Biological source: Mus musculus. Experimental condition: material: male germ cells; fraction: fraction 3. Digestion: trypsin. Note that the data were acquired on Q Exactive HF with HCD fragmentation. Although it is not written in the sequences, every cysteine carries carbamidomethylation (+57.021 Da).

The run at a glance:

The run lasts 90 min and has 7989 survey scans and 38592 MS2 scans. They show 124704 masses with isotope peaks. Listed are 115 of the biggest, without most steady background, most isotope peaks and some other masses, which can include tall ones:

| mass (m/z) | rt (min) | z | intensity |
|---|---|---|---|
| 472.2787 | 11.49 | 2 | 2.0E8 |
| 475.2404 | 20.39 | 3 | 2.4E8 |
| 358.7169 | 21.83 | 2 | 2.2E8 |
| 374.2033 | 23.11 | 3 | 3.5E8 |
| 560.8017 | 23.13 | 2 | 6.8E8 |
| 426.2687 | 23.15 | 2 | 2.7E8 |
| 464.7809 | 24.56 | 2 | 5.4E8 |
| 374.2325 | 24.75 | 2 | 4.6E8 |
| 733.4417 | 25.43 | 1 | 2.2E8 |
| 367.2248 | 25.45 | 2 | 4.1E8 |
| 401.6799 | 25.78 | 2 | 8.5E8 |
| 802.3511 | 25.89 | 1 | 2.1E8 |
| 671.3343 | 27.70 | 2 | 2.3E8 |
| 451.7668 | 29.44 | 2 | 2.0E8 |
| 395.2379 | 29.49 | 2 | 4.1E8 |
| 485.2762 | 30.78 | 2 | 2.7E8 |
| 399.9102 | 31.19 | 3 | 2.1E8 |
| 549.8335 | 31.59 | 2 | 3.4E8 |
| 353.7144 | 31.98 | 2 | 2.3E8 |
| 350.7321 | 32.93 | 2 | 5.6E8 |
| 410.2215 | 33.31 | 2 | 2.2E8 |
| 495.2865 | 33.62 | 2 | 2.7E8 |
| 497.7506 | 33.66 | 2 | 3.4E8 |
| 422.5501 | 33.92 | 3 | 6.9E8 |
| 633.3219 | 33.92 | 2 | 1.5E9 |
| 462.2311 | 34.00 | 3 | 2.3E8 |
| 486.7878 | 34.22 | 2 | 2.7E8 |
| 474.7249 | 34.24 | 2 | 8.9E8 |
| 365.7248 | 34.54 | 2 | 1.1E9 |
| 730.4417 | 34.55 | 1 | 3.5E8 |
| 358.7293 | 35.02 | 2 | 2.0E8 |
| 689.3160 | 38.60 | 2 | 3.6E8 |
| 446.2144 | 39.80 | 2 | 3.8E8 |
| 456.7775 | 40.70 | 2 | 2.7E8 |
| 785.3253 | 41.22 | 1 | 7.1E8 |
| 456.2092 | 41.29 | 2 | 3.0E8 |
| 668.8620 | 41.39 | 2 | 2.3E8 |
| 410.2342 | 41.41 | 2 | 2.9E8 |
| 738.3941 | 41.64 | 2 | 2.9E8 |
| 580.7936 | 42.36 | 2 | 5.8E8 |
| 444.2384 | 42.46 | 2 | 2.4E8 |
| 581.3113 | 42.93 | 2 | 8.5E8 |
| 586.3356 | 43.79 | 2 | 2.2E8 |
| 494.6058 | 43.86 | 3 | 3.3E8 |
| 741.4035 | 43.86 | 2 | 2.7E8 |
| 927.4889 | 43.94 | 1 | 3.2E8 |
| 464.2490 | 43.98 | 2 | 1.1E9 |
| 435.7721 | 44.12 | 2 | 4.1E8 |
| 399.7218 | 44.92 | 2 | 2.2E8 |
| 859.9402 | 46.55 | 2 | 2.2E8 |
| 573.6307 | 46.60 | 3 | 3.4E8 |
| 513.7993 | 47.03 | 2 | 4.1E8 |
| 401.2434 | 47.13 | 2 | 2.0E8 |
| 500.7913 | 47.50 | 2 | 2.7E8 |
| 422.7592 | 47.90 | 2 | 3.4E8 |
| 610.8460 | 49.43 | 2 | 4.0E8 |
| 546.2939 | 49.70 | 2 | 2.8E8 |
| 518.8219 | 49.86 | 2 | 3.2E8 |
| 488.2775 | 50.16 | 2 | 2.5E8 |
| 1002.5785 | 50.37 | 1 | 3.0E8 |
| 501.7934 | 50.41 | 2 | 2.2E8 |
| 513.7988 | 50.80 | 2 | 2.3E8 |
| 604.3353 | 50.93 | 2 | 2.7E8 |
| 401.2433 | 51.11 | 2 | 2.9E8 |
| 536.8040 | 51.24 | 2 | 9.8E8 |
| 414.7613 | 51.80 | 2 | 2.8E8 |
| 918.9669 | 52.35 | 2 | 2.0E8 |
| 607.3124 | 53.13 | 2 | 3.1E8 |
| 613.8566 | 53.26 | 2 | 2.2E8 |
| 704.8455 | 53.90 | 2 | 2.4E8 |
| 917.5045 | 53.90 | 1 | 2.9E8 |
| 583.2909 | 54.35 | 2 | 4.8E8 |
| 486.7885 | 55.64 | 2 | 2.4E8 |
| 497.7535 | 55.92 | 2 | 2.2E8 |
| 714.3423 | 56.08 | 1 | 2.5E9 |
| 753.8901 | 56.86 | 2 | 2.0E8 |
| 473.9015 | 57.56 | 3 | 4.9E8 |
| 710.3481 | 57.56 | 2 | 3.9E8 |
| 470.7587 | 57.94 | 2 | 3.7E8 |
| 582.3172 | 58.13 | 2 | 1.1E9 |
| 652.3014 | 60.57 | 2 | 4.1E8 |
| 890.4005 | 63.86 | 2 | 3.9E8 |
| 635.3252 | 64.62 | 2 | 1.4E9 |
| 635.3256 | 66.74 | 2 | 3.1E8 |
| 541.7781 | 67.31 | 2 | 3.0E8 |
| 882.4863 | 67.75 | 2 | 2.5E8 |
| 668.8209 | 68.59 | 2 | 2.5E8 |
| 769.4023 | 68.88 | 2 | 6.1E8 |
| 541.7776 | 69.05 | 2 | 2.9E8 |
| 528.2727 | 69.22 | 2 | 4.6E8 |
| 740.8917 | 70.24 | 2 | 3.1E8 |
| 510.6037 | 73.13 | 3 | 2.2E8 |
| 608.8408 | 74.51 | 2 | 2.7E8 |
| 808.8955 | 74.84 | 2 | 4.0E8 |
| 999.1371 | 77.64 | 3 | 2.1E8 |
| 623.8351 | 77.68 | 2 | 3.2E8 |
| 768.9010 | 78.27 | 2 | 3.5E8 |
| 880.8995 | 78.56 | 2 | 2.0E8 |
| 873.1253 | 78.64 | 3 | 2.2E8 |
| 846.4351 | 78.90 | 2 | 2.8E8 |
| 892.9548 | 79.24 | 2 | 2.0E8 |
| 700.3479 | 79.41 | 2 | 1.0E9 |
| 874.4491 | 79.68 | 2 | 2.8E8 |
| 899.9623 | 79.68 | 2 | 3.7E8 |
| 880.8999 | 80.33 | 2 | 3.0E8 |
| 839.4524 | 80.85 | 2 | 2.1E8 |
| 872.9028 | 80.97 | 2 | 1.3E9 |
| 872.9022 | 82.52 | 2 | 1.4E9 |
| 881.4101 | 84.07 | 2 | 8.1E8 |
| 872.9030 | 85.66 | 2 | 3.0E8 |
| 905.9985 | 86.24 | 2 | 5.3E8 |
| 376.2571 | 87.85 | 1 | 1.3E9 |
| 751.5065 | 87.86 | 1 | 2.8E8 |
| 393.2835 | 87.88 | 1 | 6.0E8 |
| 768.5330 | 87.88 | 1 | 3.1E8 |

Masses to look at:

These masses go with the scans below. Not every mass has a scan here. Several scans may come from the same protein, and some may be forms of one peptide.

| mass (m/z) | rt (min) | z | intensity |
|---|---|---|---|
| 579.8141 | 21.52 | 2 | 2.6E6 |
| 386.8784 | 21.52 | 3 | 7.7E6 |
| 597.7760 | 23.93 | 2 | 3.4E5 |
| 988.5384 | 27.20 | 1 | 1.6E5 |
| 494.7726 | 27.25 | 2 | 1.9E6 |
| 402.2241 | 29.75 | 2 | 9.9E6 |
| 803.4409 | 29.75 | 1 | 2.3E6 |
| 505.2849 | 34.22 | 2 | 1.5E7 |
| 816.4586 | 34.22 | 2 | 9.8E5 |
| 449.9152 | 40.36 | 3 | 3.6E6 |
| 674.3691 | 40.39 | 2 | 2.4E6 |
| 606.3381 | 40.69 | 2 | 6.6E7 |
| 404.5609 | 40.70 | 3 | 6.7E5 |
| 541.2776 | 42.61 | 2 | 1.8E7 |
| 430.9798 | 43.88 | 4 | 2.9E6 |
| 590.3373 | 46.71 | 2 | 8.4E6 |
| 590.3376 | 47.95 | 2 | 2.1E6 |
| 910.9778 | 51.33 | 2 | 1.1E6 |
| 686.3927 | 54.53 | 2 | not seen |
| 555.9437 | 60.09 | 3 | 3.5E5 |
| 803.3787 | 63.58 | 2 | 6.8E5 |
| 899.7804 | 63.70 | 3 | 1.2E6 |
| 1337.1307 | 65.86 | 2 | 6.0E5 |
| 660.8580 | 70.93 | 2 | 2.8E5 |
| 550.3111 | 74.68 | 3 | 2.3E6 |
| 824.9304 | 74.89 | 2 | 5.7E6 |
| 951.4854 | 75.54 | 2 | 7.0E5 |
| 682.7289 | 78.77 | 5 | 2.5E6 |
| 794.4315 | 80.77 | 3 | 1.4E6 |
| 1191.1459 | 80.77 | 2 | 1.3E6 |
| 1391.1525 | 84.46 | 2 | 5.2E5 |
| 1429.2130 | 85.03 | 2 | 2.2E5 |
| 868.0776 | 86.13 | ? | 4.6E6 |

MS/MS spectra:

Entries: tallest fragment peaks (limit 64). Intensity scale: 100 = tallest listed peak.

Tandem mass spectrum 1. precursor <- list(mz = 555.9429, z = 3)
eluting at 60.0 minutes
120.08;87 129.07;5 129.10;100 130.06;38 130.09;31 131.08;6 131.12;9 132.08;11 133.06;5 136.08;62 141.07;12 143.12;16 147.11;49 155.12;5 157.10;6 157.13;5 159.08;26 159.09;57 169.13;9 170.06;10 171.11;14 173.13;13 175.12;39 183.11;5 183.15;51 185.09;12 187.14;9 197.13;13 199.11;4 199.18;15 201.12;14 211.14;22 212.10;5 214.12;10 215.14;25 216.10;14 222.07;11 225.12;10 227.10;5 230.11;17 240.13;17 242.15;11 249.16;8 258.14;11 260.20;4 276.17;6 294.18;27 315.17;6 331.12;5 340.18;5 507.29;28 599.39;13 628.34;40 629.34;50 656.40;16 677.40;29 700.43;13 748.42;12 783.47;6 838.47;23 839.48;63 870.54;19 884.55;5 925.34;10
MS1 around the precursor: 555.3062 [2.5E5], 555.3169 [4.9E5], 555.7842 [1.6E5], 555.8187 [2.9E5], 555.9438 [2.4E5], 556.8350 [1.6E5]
Putative IDs: {"EKSQDWGSAGLGGVFK": 0.90}
Source protein: 3'-5' RNA helicase YTHDC2 (Ythdc2, B2RR83)
Annotation:
120.08  immonium F
129.10  y1-H2O
130.09  y1-NH3
147.11  y1
159.09  immonium W
197.13  y3^2
214.12  int. GGV
216.10  int. GSA
240.13  b2-H2O
242.15  int. AGL
258.14  b2
276.17  y2-H2O
294.18  y2
331.12  int. SQD
507.29  y5
677.40  y7
748.42  y8

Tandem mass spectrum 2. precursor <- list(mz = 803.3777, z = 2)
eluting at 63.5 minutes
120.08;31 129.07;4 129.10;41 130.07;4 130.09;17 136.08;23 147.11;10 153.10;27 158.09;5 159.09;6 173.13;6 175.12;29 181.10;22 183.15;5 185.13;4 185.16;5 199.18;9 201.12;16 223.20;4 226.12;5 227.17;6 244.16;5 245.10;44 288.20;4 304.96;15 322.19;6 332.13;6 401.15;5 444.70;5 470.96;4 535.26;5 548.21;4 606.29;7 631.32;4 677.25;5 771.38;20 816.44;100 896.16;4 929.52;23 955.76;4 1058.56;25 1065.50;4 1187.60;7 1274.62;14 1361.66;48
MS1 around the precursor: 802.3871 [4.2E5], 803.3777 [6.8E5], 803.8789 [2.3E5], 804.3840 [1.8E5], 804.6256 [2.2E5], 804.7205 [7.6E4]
Putative IDs: {"PM[Oxidation]SSEELPLASSWR": 0.95}
Source protein: 3'-5' RNA helicase YTHDC2 (Ythdc2, B2RR83)
Annotation:
158.09  y1-NH3
159.09  immonium W
175.12  y1
181.10  b2-CH4SO
185.13  int. LA
245.10  b2
332.13  b3
401.15  b4-H2O
535.26  y4
548.21  b5
606.29  y5
677.25  b6
771.38  prec-CH4SO^2
816.44  y7
929.52  y8
1058.56  y9
1187.60  y10
1274.62  y11
1361.66  y12

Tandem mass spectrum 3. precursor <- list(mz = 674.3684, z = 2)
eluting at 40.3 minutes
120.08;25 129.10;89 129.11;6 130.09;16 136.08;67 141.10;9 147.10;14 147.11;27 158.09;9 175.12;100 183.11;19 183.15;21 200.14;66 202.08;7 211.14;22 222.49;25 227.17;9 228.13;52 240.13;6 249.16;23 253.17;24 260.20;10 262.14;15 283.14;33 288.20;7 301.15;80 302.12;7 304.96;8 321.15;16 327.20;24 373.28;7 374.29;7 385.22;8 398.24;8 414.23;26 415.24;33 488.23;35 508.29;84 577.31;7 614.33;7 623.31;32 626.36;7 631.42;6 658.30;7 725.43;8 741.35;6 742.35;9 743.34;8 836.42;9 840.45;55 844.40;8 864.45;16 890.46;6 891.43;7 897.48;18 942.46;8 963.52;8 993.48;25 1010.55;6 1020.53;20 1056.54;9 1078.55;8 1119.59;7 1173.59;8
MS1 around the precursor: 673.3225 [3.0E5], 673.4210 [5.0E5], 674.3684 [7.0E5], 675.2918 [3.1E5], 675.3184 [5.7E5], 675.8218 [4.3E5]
Putative IDs: {"LRDVAAVN[Deamidated]GLYR": 0.99}
Source protein: ER membrane protein complex subunit 10 (Emc10, Q3TAS6)
Annotation:
129.11  immonium R
136.08  immonium Y
158.09  y1-NH3
175.12  y1
253.17  b2-NH3
321.15  y2-NH3
385.22  b3
508.29  y4
623.31  y5
626.36  b6
725.43  b7
840.45  b8
864.45  y8
897.48  b9
963.52  y9
1078.55  y10

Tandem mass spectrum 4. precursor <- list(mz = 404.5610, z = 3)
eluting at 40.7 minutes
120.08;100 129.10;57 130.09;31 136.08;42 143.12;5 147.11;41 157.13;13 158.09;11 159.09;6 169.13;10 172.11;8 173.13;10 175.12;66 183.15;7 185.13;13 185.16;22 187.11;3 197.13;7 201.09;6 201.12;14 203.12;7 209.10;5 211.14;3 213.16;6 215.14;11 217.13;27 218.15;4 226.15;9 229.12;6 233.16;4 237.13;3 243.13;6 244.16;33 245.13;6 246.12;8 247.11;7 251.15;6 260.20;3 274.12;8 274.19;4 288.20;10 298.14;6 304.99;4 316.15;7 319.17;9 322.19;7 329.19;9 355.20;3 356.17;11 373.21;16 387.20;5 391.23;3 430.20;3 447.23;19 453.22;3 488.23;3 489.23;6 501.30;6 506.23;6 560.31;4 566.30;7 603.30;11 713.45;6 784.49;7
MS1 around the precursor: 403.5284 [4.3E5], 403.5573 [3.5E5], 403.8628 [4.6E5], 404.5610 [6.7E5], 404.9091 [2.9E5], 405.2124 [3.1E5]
Putative IDs: {"LAEIGAPIQGSR": 0.99}
Source protein: Splicing factor 3B subunit 2 (Sf3b2, Q3UJB0)
Annotation:
157.13  a2
158.09  y1-NH3
175.12  y1
185.13  b2
245.13  y2-NH3
319.17  y3
329.19  y6^2
430.20  y4-NH3
447.23  y4
560.31  y5

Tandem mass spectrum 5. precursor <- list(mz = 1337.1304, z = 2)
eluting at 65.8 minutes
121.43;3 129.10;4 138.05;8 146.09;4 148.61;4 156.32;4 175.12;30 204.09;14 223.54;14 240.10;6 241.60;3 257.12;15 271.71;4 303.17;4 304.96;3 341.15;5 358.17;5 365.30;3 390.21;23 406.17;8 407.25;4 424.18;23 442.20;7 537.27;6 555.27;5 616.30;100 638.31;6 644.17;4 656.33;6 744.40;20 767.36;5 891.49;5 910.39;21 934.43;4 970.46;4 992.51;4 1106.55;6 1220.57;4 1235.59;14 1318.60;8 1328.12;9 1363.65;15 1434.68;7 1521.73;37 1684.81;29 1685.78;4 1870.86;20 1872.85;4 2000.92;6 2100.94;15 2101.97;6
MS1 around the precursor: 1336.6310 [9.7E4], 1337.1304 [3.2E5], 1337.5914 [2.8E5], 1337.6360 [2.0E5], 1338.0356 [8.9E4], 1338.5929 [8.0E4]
Putative IDs: {"QQTTLTEWYSAQENTFKPESQR via the M+1 peak": 0.99}
Source protein: 3'-5' RNA helicase YTHDC2 (Ythdc2, B2RR83)
Annotation:
175.12  y1
240.10  b2-NH3
257.12  b2
303.17  y2
341.15  b3-NH3
358.17  b3
390.21  y3
442.20  b4-NH3
555.27  b5-NH3
616.30  y5
656.33  b6-NH3
744.40  y6
970.46  b8-H2O
992.51  y8
1106.55  y9
1220.57  b10-H2O
1235.59  y10
1328.12  prec-NH3^2
1363.65  y11
1434.68  y12
1521.73  y13
1684.81  y14
1870.86  y15
2100.94  y17

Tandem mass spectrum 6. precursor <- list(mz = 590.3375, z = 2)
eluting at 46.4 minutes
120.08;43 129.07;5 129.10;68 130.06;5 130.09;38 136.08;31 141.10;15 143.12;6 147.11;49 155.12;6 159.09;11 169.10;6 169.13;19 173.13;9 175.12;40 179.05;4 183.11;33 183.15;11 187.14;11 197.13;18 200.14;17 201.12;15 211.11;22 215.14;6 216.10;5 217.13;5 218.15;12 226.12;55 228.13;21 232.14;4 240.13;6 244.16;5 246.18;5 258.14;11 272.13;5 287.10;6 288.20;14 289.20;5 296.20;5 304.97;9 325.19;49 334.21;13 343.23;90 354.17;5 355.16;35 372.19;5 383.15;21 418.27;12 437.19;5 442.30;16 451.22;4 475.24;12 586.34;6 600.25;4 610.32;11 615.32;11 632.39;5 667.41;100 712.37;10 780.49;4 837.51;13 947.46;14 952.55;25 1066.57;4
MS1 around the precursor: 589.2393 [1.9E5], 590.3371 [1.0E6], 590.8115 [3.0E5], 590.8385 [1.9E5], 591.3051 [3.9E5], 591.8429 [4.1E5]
Putative IDs: {"LNN[Deamidated]GIPQVPVK": 0.99}
Source protein: 3'-5' RNA helicase YTHDC2 (Ythdc2, B2RR83)
Annotation:
129.10  y1-H2O
130.09  y1-NH3
147.11  y1
200.14  a2
211.11  b2-NH3
228.13  b2
246.18  y2
287.10  int. NN[Deamidated]G
296.20  int. VPV
325.19  int. PQV
334.21  y6^2
343.23  y3
383.15  b4-NH3
442.30  y4
610.32  b6
667.41  y6
780.49  y7
837.51  y8
952.55  y9
1066.57  y10

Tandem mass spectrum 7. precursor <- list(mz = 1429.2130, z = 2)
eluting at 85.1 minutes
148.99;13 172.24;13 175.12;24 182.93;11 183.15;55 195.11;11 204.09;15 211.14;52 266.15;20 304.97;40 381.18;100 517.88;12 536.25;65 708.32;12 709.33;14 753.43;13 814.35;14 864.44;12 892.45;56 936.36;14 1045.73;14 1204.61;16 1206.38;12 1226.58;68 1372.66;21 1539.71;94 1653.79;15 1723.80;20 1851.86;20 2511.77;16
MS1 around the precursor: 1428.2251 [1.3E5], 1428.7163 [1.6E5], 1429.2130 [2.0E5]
Putative IDs: {"IPPAN[Deamidated]GQAAAIQALPTDWLIYDEMTR via the M+1 peak": 0.85}
Source protein: 3'-5' RNA helicase YTHDC2 (Ythdc2, B2RR83)
Annotation:
175.12  y1
183.15  a2
195.11  int. PP
211.14  b2
266.15  int. PPA
381.18  int. PPAN[Deamidated]
536.25  y4
892.45  b10
1204.61  b13
1226.58  y9
1539.71  y12

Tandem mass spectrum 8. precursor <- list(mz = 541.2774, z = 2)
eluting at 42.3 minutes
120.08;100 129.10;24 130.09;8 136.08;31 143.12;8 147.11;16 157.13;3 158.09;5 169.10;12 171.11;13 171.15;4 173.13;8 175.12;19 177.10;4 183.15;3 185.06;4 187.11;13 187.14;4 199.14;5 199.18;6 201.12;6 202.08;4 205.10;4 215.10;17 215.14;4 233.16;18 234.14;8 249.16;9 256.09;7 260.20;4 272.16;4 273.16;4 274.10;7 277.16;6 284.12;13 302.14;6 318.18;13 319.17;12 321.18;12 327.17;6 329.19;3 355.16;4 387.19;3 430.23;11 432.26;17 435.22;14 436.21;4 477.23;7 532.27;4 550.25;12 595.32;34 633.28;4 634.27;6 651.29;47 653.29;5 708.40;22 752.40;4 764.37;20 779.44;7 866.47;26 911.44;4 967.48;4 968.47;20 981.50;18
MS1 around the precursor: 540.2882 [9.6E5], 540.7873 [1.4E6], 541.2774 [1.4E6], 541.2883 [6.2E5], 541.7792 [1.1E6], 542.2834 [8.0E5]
Putative IDs: {"LGFITN[Deamidated]NSSK": 0.55, "LGFITNN[Deamidated]SSK": 0.45}
The doubt is over which residue is modified.
Source protein: Glycerol-3-phosphate phosphatase (Pgp, Q8CHP8)
Annotation (best match):
120.08  immonium F
129.10  y1-H2O
130.09  y1-NH3
143.12  a2
147.11  y1
171.11  b2
177.10  int. GF-CO
187.14  int. IT-CO
202.08  int. NS
205.10  int. GF
215.14  int. IT
234.14  y2
318.18  b3
321.18  y3
435.22  y4
477.23  int. FITN[Deamidated]
532.27  prec-H2O^2
550.25  y5
633.28  y6-H2O
634.27  y6-NH3
651.29  y6
764.37  y7
911.44  y8
968.47  y9

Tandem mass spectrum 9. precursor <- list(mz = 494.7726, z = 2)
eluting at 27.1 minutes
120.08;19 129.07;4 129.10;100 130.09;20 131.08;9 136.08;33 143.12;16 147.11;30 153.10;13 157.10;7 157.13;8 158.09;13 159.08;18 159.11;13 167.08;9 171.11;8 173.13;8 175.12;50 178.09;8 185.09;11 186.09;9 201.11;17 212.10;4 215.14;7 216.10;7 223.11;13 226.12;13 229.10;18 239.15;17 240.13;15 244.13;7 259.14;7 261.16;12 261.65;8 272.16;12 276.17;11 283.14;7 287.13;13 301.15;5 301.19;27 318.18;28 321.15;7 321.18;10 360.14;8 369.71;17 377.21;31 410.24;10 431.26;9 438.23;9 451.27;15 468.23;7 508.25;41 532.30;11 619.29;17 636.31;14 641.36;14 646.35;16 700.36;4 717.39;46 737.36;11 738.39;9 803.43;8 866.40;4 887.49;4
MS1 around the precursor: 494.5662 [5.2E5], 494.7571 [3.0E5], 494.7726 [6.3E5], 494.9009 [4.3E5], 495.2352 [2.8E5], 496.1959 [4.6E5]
Putative IDs: {"TGIANTLGNK": 0.99}
Source protein: Phosphatidylinositol 3,4,5-trisphosphate 5-phosphatase 2 (Inppl1, Q6P549) (or a close relative)
Annotation:
129.10  y1-H2O
130.09  y1-NH3
131.08  a2
147.11  y1
159.08  b2
244.13  y2-NH3
261.16  y2
272.16  b3
287.13  int. ANT
301.15  y3-NH3
318.18  y3
431.26  y4
532.30  y5
646.35  y6
700.36  y7-NH3
717.39  y7
887.49  y9

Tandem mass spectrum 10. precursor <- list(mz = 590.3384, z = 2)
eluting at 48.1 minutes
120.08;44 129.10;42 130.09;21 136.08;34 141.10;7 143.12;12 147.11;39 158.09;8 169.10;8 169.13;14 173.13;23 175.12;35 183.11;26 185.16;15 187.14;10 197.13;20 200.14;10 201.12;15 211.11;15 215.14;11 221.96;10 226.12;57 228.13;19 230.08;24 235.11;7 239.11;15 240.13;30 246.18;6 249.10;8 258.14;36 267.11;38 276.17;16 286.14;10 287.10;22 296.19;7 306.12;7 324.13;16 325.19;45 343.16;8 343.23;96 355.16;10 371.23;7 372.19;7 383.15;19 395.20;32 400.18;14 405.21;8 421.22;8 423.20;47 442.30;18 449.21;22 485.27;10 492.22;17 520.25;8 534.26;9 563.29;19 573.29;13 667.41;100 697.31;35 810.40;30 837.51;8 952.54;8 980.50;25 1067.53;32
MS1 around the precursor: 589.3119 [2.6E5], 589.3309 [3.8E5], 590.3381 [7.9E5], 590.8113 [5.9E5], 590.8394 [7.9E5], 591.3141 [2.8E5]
The same precursor as scan 6, but 2 min later. Recurring here: scan 6's b2, y1, y2, y3, y4, y6, y8 and y9.
Putative IDs: {"LNN[Deamidated]GIPQVPVK": 0.99}
Source protein: 3'-5' RNA helicase YTHDC2 (Ythdc2, B2RR83)
Annotation:
129.10  y1-H2O
130.09  y1-NH3
147.11  y1
200.14  a2
211.11  b2-NH3
228.13  b2
246.18  y2
286.14  int. N[Deamidated]GI
287.10  int. NN[Deamidated]G
296.19  int. VPV
325.19  int. PQV
343.16  b3
343.23  y3
372.19  a4
383.15  b4-NH3
400.18  b4
442.30  y4
667.41  y6
837.51  y8
952.54  y9

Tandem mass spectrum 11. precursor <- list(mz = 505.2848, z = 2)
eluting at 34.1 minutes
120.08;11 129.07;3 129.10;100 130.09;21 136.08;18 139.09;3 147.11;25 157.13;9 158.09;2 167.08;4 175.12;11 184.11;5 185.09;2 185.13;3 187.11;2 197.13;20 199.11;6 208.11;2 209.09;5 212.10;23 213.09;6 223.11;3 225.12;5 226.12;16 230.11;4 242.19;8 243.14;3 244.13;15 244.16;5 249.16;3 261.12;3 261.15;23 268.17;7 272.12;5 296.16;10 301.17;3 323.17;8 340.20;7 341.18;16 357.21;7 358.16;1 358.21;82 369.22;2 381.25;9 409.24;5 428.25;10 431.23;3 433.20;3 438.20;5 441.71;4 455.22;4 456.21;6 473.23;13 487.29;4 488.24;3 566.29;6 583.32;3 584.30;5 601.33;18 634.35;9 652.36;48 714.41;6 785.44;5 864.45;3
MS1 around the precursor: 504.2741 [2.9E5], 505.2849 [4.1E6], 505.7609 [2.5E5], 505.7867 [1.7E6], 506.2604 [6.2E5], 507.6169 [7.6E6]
Putative IDs: not identified

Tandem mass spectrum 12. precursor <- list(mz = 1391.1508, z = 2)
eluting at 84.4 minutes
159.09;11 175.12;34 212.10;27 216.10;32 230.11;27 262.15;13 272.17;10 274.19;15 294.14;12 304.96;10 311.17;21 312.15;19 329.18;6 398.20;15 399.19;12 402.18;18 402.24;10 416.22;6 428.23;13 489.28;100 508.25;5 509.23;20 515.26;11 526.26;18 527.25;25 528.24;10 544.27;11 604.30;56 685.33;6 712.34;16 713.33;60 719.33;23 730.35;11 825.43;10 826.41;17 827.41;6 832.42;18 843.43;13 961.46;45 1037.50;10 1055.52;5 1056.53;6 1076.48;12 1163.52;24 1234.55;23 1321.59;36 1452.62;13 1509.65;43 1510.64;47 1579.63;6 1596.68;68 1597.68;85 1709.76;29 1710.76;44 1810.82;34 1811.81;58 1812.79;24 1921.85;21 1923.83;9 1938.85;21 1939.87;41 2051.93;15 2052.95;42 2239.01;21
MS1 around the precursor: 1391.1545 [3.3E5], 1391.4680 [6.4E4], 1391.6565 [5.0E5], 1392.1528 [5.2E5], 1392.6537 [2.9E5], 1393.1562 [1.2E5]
Putative IDs: {"QTVSQWLQTLSGMSASDELDDSQVR": 0.99}
Source protein: Vacuolar protein sorting-associated protein 28 homolog (Vps28, Q9D1C8)
Annotation:
159.09  immonium W
175.12  y1
212.10  b2-H2O
216.10  int. SQ
230.11  b2
274.19  y2
311.17  b3-H2O
312.15  b3-NH3
329.18  b3
398.20  b4-H2O
399.19  b4-NH3
402.18  int. SQW
402.24  y3
416.22  b4
428.23  int. QWL
489.28  y4
515.26  int. SQWL
526.26  b5-H2O
527.25  b5-NH3
544.27  b5
604.30  y5
712.34  b6-H2O
713.33  b6-NH3
719.33  y6
730.35  b6
825.43  b7-H2O
826.41  b7-NH3
832.42  y7
843.43  b7
961.46  y8
1055.52  b9-NH3
1056.53  b9-NH3 iso1
1076.48  y9
1163.52  y10
1234.55  y11
1321.59  y12
1452.62  y13
1509.65  y14
1579.63  y15-NH3
1596.68  y15
1597.68  y15 iso1
1709.76  y16
1710.76  y16 iso1
1810.82  y17
1811.81  y17 iso1
1921.85  y18-NH3
1938.85  y18
1939.87  y18 iso1
2051.93  y19

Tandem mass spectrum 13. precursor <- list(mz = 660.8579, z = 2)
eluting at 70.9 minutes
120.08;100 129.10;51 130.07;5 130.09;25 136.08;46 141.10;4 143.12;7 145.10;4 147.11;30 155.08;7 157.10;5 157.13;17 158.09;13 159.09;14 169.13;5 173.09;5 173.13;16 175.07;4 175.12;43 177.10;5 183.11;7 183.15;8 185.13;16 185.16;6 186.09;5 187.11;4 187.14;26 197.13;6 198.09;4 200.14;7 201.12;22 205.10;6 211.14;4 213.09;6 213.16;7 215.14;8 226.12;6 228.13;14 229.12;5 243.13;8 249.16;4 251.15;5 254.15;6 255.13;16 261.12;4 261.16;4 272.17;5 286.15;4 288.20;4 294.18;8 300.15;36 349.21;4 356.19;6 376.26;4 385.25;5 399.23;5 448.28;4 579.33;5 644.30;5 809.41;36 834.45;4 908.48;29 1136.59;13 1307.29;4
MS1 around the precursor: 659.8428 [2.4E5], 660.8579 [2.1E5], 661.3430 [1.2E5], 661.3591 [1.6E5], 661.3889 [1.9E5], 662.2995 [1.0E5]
Putative IDs: {"LADIVTELYQR": 0.99}
Source protein: TOG array regulator of axonemal microtubules protein 1 (Togaram1, Q6A070)
Annotation:
136.08  immonium Y
157.13  a2
158.09  y1-NH3
175.12  y1
185.13  b2
286.15  y2-NH3
300.15  b3
399.23  int. ADIV
809.41  y6
908.48  y7
1136.59  y9

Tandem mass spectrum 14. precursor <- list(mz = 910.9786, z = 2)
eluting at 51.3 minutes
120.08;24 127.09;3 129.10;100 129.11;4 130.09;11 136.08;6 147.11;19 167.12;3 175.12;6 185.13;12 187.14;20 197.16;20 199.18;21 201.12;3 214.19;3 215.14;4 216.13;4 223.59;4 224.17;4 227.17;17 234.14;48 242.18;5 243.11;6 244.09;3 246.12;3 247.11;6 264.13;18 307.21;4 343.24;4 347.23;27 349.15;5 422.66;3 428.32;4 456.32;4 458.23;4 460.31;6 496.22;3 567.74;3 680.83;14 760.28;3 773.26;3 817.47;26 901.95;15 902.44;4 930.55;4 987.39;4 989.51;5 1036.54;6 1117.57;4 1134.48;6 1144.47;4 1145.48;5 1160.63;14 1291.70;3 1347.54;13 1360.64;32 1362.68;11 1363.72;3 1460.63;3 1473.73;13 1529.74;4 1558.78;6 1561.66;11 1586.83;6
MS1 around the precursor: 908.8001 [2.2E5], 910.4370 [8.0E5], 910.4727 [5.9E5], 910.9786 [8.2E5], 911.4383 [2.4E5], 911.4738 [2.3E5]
Putative IDs: {"ILFSNREEQQDILSK via the M+1 peak": 0.99}
Source protein: Cyclin-G-associated kinase (Gak, Q99KY4)
Annotation:
120.08  immonium F
129.10  y1-H2O
129.11  immonium R
130.09  y1-NH3
147.11  y1
199.18  a2
216.13  y2-H2O
227.17  b2
234.14  y2
347.23  y3
349.15  int. FSN
460.31  y4
680.83  b11^2
901.95  prec-NH3^2
989.51  b8
1117.57  b9
1360.64  b11
1473.73  b12
1586.83  b13

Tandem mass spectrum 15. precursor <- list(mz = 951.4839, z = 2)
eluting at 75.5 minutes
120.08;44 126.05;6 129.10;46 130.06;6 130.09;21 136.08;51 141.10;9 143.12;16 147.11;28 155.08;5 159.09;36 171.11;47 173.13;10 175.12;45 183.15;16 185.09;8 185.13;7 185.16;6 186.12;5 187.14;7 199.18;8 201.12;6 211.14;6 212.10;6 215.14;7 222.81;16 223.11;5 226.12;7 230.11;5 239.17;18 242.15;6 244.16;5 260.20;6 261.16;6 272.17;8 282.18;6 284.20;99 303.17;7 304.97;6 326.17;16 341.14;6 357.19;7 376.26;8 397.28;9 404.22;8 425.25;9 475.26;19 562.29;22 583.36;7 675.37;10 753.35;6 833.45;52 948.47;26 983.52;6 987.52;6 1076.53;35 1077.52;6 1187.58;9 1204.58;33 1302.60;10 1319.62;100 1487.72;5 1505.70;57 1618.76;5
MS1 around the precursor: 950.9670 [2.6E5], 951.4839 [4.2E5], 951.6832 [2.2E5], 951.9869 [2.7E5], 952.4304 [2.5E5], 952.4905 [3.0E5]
Putative IDs: {"GLLLWN[Deamidated]QQDGTLSATQR": 0.99}
Source protein: ER membrane protein complex subunit 10 (Emc10, Q3TAS6)
Annotation:
143.12  a2
159.09  immonium W
171.11  b2
173.13  int. LS-CO
175.12  y1
187.14  int. TL-CO
201.12  int. LS
212.10  int. TQ-H2O
215.14  int. TL
230.11  int. TQ
284.20  b3
303.17  y2
397.28  b4
404.22  y3
475.26  y4
562.29  y5
583.36  b5
675.37  y6
753.35  y13^2
833.45  y8
948.47  y9
1076.53  y10
1187.58  y11-NH3
1204.58  y11
1302.60  y12-NH3
1319.62  y12
1505.70  y13
1618.76  y14

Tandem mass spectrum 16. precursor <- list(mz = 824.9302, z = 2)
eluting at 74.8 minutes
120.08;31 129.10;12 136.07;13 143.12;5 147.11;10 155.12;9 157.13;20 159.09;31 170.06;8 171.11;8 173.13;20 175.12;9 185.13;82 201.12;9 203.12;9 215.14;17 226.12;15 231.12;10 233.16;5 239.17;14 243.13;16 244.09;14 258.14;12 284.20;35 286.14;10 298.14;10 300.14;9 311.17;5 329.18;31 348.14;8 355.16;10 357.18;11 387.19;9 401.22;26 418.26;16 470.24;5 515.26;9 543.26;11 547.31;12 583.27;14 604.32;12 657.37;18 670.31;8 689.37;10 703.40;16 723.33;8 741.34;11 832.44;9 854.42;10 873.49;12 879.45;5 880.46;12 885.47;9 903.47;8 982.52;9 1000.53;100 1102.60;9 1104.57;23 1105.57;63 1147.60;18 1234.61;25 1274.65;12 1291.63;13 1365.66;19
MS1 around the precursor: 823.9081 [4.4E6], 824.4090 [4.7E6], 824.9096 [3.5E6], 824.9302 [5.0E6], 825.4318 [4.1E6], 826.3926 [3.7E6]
Putative IDs: {"IAVMSFPAEGVESAIK": 0.99}
Source protein: Cyclin-G-associated kinase (Gak, Q99KY4)
Annotation:
120.08  immonium F
129.10  y1-H2O
147.11  y1
157.13  a2
185.13  b2
284.20  b3
286.14  int. EGV
298.14  int. PAE
355.16  int. PAEG
357.18  int. AEGV
418.26  y4
547.31  y5
583.27  int. PAEGVE
703.40  y7
832.44  y8
885.47  y9-H2O
903.47  y9
982.52  y10-H2O
1000.53  y10
1147.60  y11
1234.61  y12
1365.66  y13

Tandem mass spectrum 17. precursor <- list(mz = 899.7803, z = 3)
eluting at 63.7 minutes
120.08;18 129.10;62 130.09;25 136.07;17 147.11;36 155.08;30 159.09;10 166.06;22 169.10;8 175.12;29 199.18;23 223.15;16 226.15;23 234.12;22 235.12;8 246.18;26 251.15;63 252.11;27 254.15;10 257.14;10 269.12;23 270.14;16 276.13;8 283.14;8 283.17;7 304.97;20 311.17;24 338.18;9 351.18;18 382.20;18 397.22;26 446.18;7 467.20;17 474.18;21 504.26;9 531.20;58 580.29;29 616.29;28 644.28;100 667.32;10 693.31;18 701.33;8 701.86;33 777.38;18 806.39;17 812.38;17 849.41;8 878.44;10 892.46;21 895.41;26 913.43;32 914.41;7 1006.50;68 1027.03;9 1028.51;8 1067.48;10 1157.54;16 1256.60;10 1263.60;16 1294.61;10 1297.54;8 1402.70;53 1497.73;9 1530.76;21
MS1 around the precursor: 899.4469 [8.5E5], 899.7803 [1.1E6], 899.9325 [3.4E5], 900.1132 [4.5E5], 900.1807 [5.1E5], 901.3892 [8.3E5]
Putative IDs: {"[Carbamyl]-M[Oxidation]FHGIPATPGVGAPGNKPELYEEVK": 0.25}
Source protein: Vacuolar protein sorting-associated protein 28 homolog (Vps28, Q9D1C8), if the peptide is right
Annotation:
120.08  immonium F
129.10  y1-H2O
130.09  y1-NH3
136.07  immonium Y
147.11  y1
246.18  y2
254.15  int. PGV
269.12  int. PGN
270.14  int. PAT
311.17  int. PGVG
382.20  int. PGVGA
397.22  int. PGNK
504.26  y4
667.32  y5
701.86  y12^2
892.46  y17^2
914.41  b8
1006.50  y8
1027.03  y20^2
1402.70  y12
1530.76  y14

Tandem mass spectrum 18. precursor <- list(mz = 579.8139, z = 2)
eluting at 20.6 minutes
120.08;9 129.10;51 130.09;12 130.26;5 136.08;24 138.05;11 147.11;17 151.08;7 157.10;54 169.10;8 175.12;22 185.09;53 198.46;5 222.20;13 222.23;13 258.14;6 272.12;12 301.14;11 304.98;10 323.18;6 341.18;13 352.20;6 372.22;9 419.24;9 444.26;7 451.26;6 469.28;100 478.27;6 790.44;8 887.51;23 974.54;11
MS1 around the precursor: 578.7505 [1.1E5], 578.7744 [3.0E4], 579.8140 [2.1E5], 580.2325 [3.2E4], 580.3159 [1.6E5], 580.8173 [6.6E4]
Putative IDs: {"SPSPALHPPQK": 0.99}
Source protein: 3'-5' RNA helicase YTHDC2 (Ythdc2, B2RR83)
Annotation:
129.10  y1-H2O
130.09  y1-NH3
147.11  y1
157.10  a2
169.10  int. PA
185.09  b2
258.14  y2-NH3
272.12  b3
372.22  y3
419.24  int. PALH
444.26  y8^2
469.28  y4
887.51  y8
974.54  y9

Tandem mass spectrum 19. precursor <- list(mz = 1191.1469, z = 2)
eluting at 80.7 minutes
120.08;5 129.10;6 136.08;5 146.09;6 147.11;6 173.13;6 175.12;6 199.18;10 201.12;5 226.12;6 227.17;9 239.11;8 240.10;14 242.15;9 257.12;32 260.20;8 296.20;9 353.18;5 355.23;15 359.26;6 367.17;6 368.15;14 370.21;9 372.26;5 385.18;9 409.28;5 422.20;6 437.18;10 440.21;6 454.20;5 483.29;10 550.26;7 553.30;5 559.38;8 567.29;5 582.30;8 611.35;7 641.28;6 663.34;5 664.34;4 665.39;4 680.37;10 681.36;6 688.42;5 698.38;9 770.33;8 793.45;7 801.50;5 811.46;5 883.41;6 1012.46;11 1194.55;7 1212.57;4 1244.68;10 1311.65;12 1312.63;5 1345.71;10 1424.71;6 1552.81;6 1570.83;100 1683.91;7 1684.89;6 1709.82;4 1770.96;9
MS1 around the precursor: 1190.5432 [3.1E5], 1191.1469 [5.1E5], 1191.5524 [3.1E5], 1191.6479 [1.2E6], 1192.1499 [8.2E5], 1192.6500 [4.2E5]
Putative IDs: {"LLQQQSLPQTGEQELESLVLK": 0.99}
Source protein: Phosphatidylinositol 3,4,5-trisphosphate 5-phosphatase 2 (Inppl1, Q6P549)
Annotation:
129.10  y1-H2O
147.11  y1
173.13  int. SL-CO
199.18  a2
201.12  int. SL
226.12  int. PQ
227.17  b2
242.15  int. LQ
257.12  int. QQ
260.20  y2
355.23  b3
359.26  y3
370.21  int. LQQ
385.18  int. QQQ
483.29  b4
559.38  y5
611.35  b5
641.28  int. PQTGEQ
680.37  b6-H2O
681.36  b6-NH3
688.42  y6
698.38  b6
793.45  b7-H2O
801.50  y7
811.46  b7
1244.68  y11
1345.71  y12
1552.81  y14-H2O
1570.83  y14
1683.91  y15
1770.96  y16

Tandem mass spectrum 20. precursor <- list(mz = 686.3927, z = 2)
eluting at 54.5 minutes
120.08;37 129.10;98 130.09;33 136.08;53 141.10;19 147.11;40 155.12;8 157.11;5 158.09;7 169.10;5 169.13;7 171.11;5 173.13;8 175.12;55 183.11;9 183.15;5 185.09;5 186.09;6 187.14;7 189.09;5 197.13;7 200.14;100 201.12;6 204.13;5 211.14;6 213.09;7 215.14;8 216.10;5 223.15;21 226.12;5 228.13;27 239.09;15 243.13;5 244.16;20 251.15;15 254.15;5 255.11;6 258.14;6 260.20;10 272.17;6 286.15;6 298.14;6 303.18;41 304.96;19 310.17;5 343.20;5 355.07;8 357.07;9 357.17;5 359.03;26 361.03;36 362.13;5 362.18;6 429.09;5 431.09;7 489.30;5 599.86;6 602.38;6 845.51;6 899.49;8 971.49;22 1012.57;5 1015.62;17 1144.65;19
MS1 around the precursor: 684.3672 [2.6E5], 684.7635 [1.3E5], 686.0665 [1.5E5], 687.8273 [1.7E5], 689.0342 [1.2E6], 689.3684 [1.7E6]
Putative IDs: {"NIEGIDKLTQLK": 0.99}
Source protein: Protein phosphatase 1 regulatory subunit 7 (Ppp1r7, Q3UM45)
Annotation:
129.10  y1-H2O
130.09  y1-NH3
147.11  y1
200.14  a2
228.13  b2
260.20  y2
357.17  b3
489.30  y4
602.38  y5
845.51  y7
1144.65  y10

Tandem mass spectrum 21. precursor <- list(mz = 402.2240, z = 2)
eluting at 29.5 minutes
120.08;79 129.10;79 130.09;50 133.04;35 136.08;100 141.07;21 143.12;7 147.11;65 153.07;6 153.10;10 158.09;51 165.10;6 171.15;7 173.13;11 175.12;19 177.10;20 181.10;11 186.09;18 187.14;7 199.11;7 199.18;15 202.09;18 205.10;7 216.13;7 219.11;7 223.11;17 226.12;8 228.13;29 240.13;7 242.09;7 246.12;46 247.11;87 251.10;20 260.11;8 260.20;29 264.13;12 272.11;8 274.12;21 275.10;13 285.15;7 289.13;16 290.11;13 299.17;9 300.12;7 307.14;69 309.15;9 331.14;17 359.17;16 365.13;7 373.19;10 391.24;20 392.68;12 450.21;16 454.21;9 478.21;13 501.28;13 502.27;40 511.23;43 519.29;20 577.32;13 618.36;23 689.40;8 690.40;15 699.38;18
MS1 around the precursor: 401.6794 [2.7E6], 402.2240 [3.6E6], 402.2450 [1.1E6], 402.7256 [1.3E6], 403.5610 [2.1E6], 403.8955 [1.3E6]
Putative IDs: {"NAVQMLK": 0.99}
Source protein: 3'-5' RNA helicase YTHDC2 (Ythdc2, B2RR83)
Annotation:
129.10  y1-H2O
130.09  y1-NH3
147.11  y1
158.09  a2
186.09  b2
260.20  y2
285.15  b3
299.17  int. AVQ
359.17  int. VQM
373.19  int. QML
391.24  y3
501.28  y4-H2O
502.27  y4-NH3
519.29  y4
618.36  y5
689.40  y6

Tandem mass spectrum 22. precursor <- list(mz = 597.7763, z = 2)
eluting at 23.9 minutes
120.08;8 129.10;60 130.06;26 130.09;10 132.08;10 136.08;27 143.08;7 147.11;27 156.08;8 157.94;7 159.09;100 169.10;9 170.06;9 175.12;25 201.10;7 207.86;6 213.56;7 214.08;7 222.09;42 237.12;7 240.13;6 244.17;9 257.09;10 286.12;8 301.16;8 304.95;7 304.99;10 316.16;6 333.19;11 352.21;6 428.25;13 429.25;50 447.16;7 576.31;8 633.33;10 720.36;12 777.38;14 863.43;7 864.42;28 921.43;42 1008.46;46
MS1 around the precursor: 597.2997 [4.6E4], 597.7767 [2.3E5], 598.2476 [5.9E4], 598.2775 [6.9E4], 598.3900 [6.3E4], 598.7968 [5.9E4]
Putative IDs: {"WSGSGSGSGSLGR": 0.99}
Source protein: Palmitoyltransferase ZDHHC18 (Zdhhc18, Q5Y5T2)
Annotation:
159.09  immonium W
175.12  y1
576.31  y6
633.33  y7
720.36  y8
777.38  y9
864.42  y10
921.43  y11
1008.46  y12

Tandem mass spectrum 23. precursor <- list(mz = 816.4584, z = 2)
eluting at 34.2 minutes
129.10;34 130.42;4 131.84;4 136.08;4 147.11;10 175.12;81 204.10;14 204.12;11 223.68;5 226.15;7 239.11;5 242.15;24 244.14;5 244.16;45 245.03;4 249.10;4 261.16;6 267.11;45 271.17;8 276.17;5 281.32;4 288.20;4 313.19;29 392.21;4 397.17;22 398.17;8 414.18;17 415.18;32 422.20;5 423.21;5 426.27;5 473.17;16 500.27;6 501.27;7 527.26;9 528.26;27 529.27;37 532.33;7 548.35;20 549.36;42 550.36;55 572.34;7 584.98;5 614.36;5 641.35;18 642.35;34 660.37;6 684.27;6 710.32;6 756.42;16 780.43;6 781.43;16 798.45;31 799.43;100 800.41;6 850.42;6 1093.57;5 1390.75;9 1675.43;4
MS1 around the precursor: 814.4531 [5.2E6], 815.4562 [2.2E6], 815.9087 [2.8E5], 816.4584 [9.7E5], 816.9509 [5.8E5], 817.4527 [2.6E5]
Putative IDs: no confident match

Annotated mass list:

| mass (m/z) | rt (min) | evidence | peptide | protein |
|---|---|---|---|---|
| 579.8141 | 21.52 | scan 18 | SPSPALHPPQK | Ythdc2 |
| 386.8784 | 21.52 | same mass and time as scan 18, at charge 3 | SPSPALHPPQK | Ythdc2 |
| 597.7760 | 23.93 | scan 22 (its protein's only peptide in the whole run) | WSGSGSGSGSLGR | Zdhhc18 (rests on one peptide) |
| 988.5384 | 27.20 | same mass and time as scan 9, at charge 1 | TGIANTLGNK | Inppl1 (or a close relative) |
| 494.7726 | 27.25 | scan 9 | TGIANTLGNK | Inppl1 (or a close relative) |
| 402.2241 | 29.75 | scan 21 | NAVQMLK | Ythdc2 |
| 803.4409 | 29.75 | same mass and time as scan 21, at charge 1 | NAVQMLK | Ythdc2 |
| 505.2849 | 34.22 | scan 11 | unassigned | - |
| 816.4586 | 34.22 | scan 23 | unassigned | - |
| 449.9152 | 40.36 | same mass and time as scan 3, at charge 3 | LRDVAAVN[Deamidated]GLYR | Emc10 |
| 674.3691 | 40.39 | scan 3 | LRDVAAVN[Deamidated]GLYR | Emc10 |
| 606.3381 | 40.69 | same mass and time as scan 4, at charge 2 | LAEIGAPIQGSR | Sf3b2 |
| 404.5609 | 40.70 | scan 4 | LAEIGAPIQGSR | Sf3b2 |
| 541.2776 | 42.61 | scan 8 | LGFITN[Deamidated]NSSK (site uncertain) | Pgp |
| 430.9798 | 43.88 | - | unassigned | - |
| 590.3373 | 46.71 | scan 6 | LNN[Deamidated]GIPQVPVK | Ythdc2 |
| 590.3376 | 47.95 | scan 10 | LNN[Deamidated]GIPQVPVK | Ythdc2 |
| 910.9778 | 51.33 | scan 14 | ILFSNREEQQDILSK via the M+1 peak | Gak |
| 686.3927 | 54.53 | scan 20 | NIEGIDKLTQLK | Ppp1r7 |
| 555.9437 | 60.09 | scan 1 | EKSQDWGSAGLGGVFK | Ythdc2 |
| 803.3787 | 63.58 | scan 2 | PM[Oxidation]SSEELPLASSWR | Ythdc2 |
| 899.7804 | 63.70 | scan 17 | [Carbamyl]-M[Oxidation]FHGIPATPGVGAPGNKPELYEEVK (only a guess) | Vps28, if the peptide is right |
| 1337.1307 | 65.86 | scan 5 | QQTTLTEWYSAQENTFKPESQR via the M+1 peak | Ythdc2 |
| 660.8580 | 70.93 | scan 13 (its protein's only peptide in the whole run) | LADIVTELYQR | Togaram1 (rests on one peptide) |
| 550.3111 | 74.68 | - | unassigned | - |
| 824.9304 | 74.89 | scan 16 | IAVMSFPAEGVESAIK | Gak |
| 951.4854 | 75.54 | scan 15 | GLLLWN[Deamidated]QQDGTLSATQR | Emc10 |
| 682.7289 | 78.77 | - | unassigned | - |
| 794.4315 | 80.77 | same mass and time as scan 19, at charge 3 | LLQQQSLPQTGEQELESLVLK | Inppl1 |
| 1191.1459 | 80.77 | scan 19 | LLQQQSLPQTGEQELESLVLK | Inppl1 |
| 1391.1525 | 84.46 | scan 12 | QTVSQWLQTLSGMSASDELDDSQVR | Vps28 |
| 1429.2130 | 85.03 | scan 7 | IPPAN[Deamidated]GQAAAIQALPTDWLIYDEMTR via the M+1 peak | Ythdc2 |
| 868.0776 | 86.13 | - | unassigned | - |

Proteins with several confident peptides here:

- Scans 1, 2, 5, 6, 7, 10, 18 and 21: 7 peptides of 3'-5' RNA helicase YTHDC2 (Ythdc2, B2RR83). These scans cover residues 185-195, 422-443, 823-829, 1032-1057, 1196-1209, 1236-1246 and 1370-1385 of its 1445 residues.
- Scans 3 and 15: 2 peptides of ER membrane protein complex subunit 10 (Emc10, Q3TAS6). These scans cover residues 72-88 and 98-109 of its 258 residues.
- Scans 9 and 19: 2 peptides of Phosphatidylinositol 3,4,5-trisphosphate 5-phosphatase 2 (Inppl1, Q6P549). These scans cover residues 247-267 and 533-542 of its 1257 residues. 1 of the peptides could also come from a close relative.
- Scans 14 and 16: 2 peptides of Cyclin-G-associated kinase (Gak, Q99KY4). These scans cover residues 415-430 and 732-746 of its 1305 residues.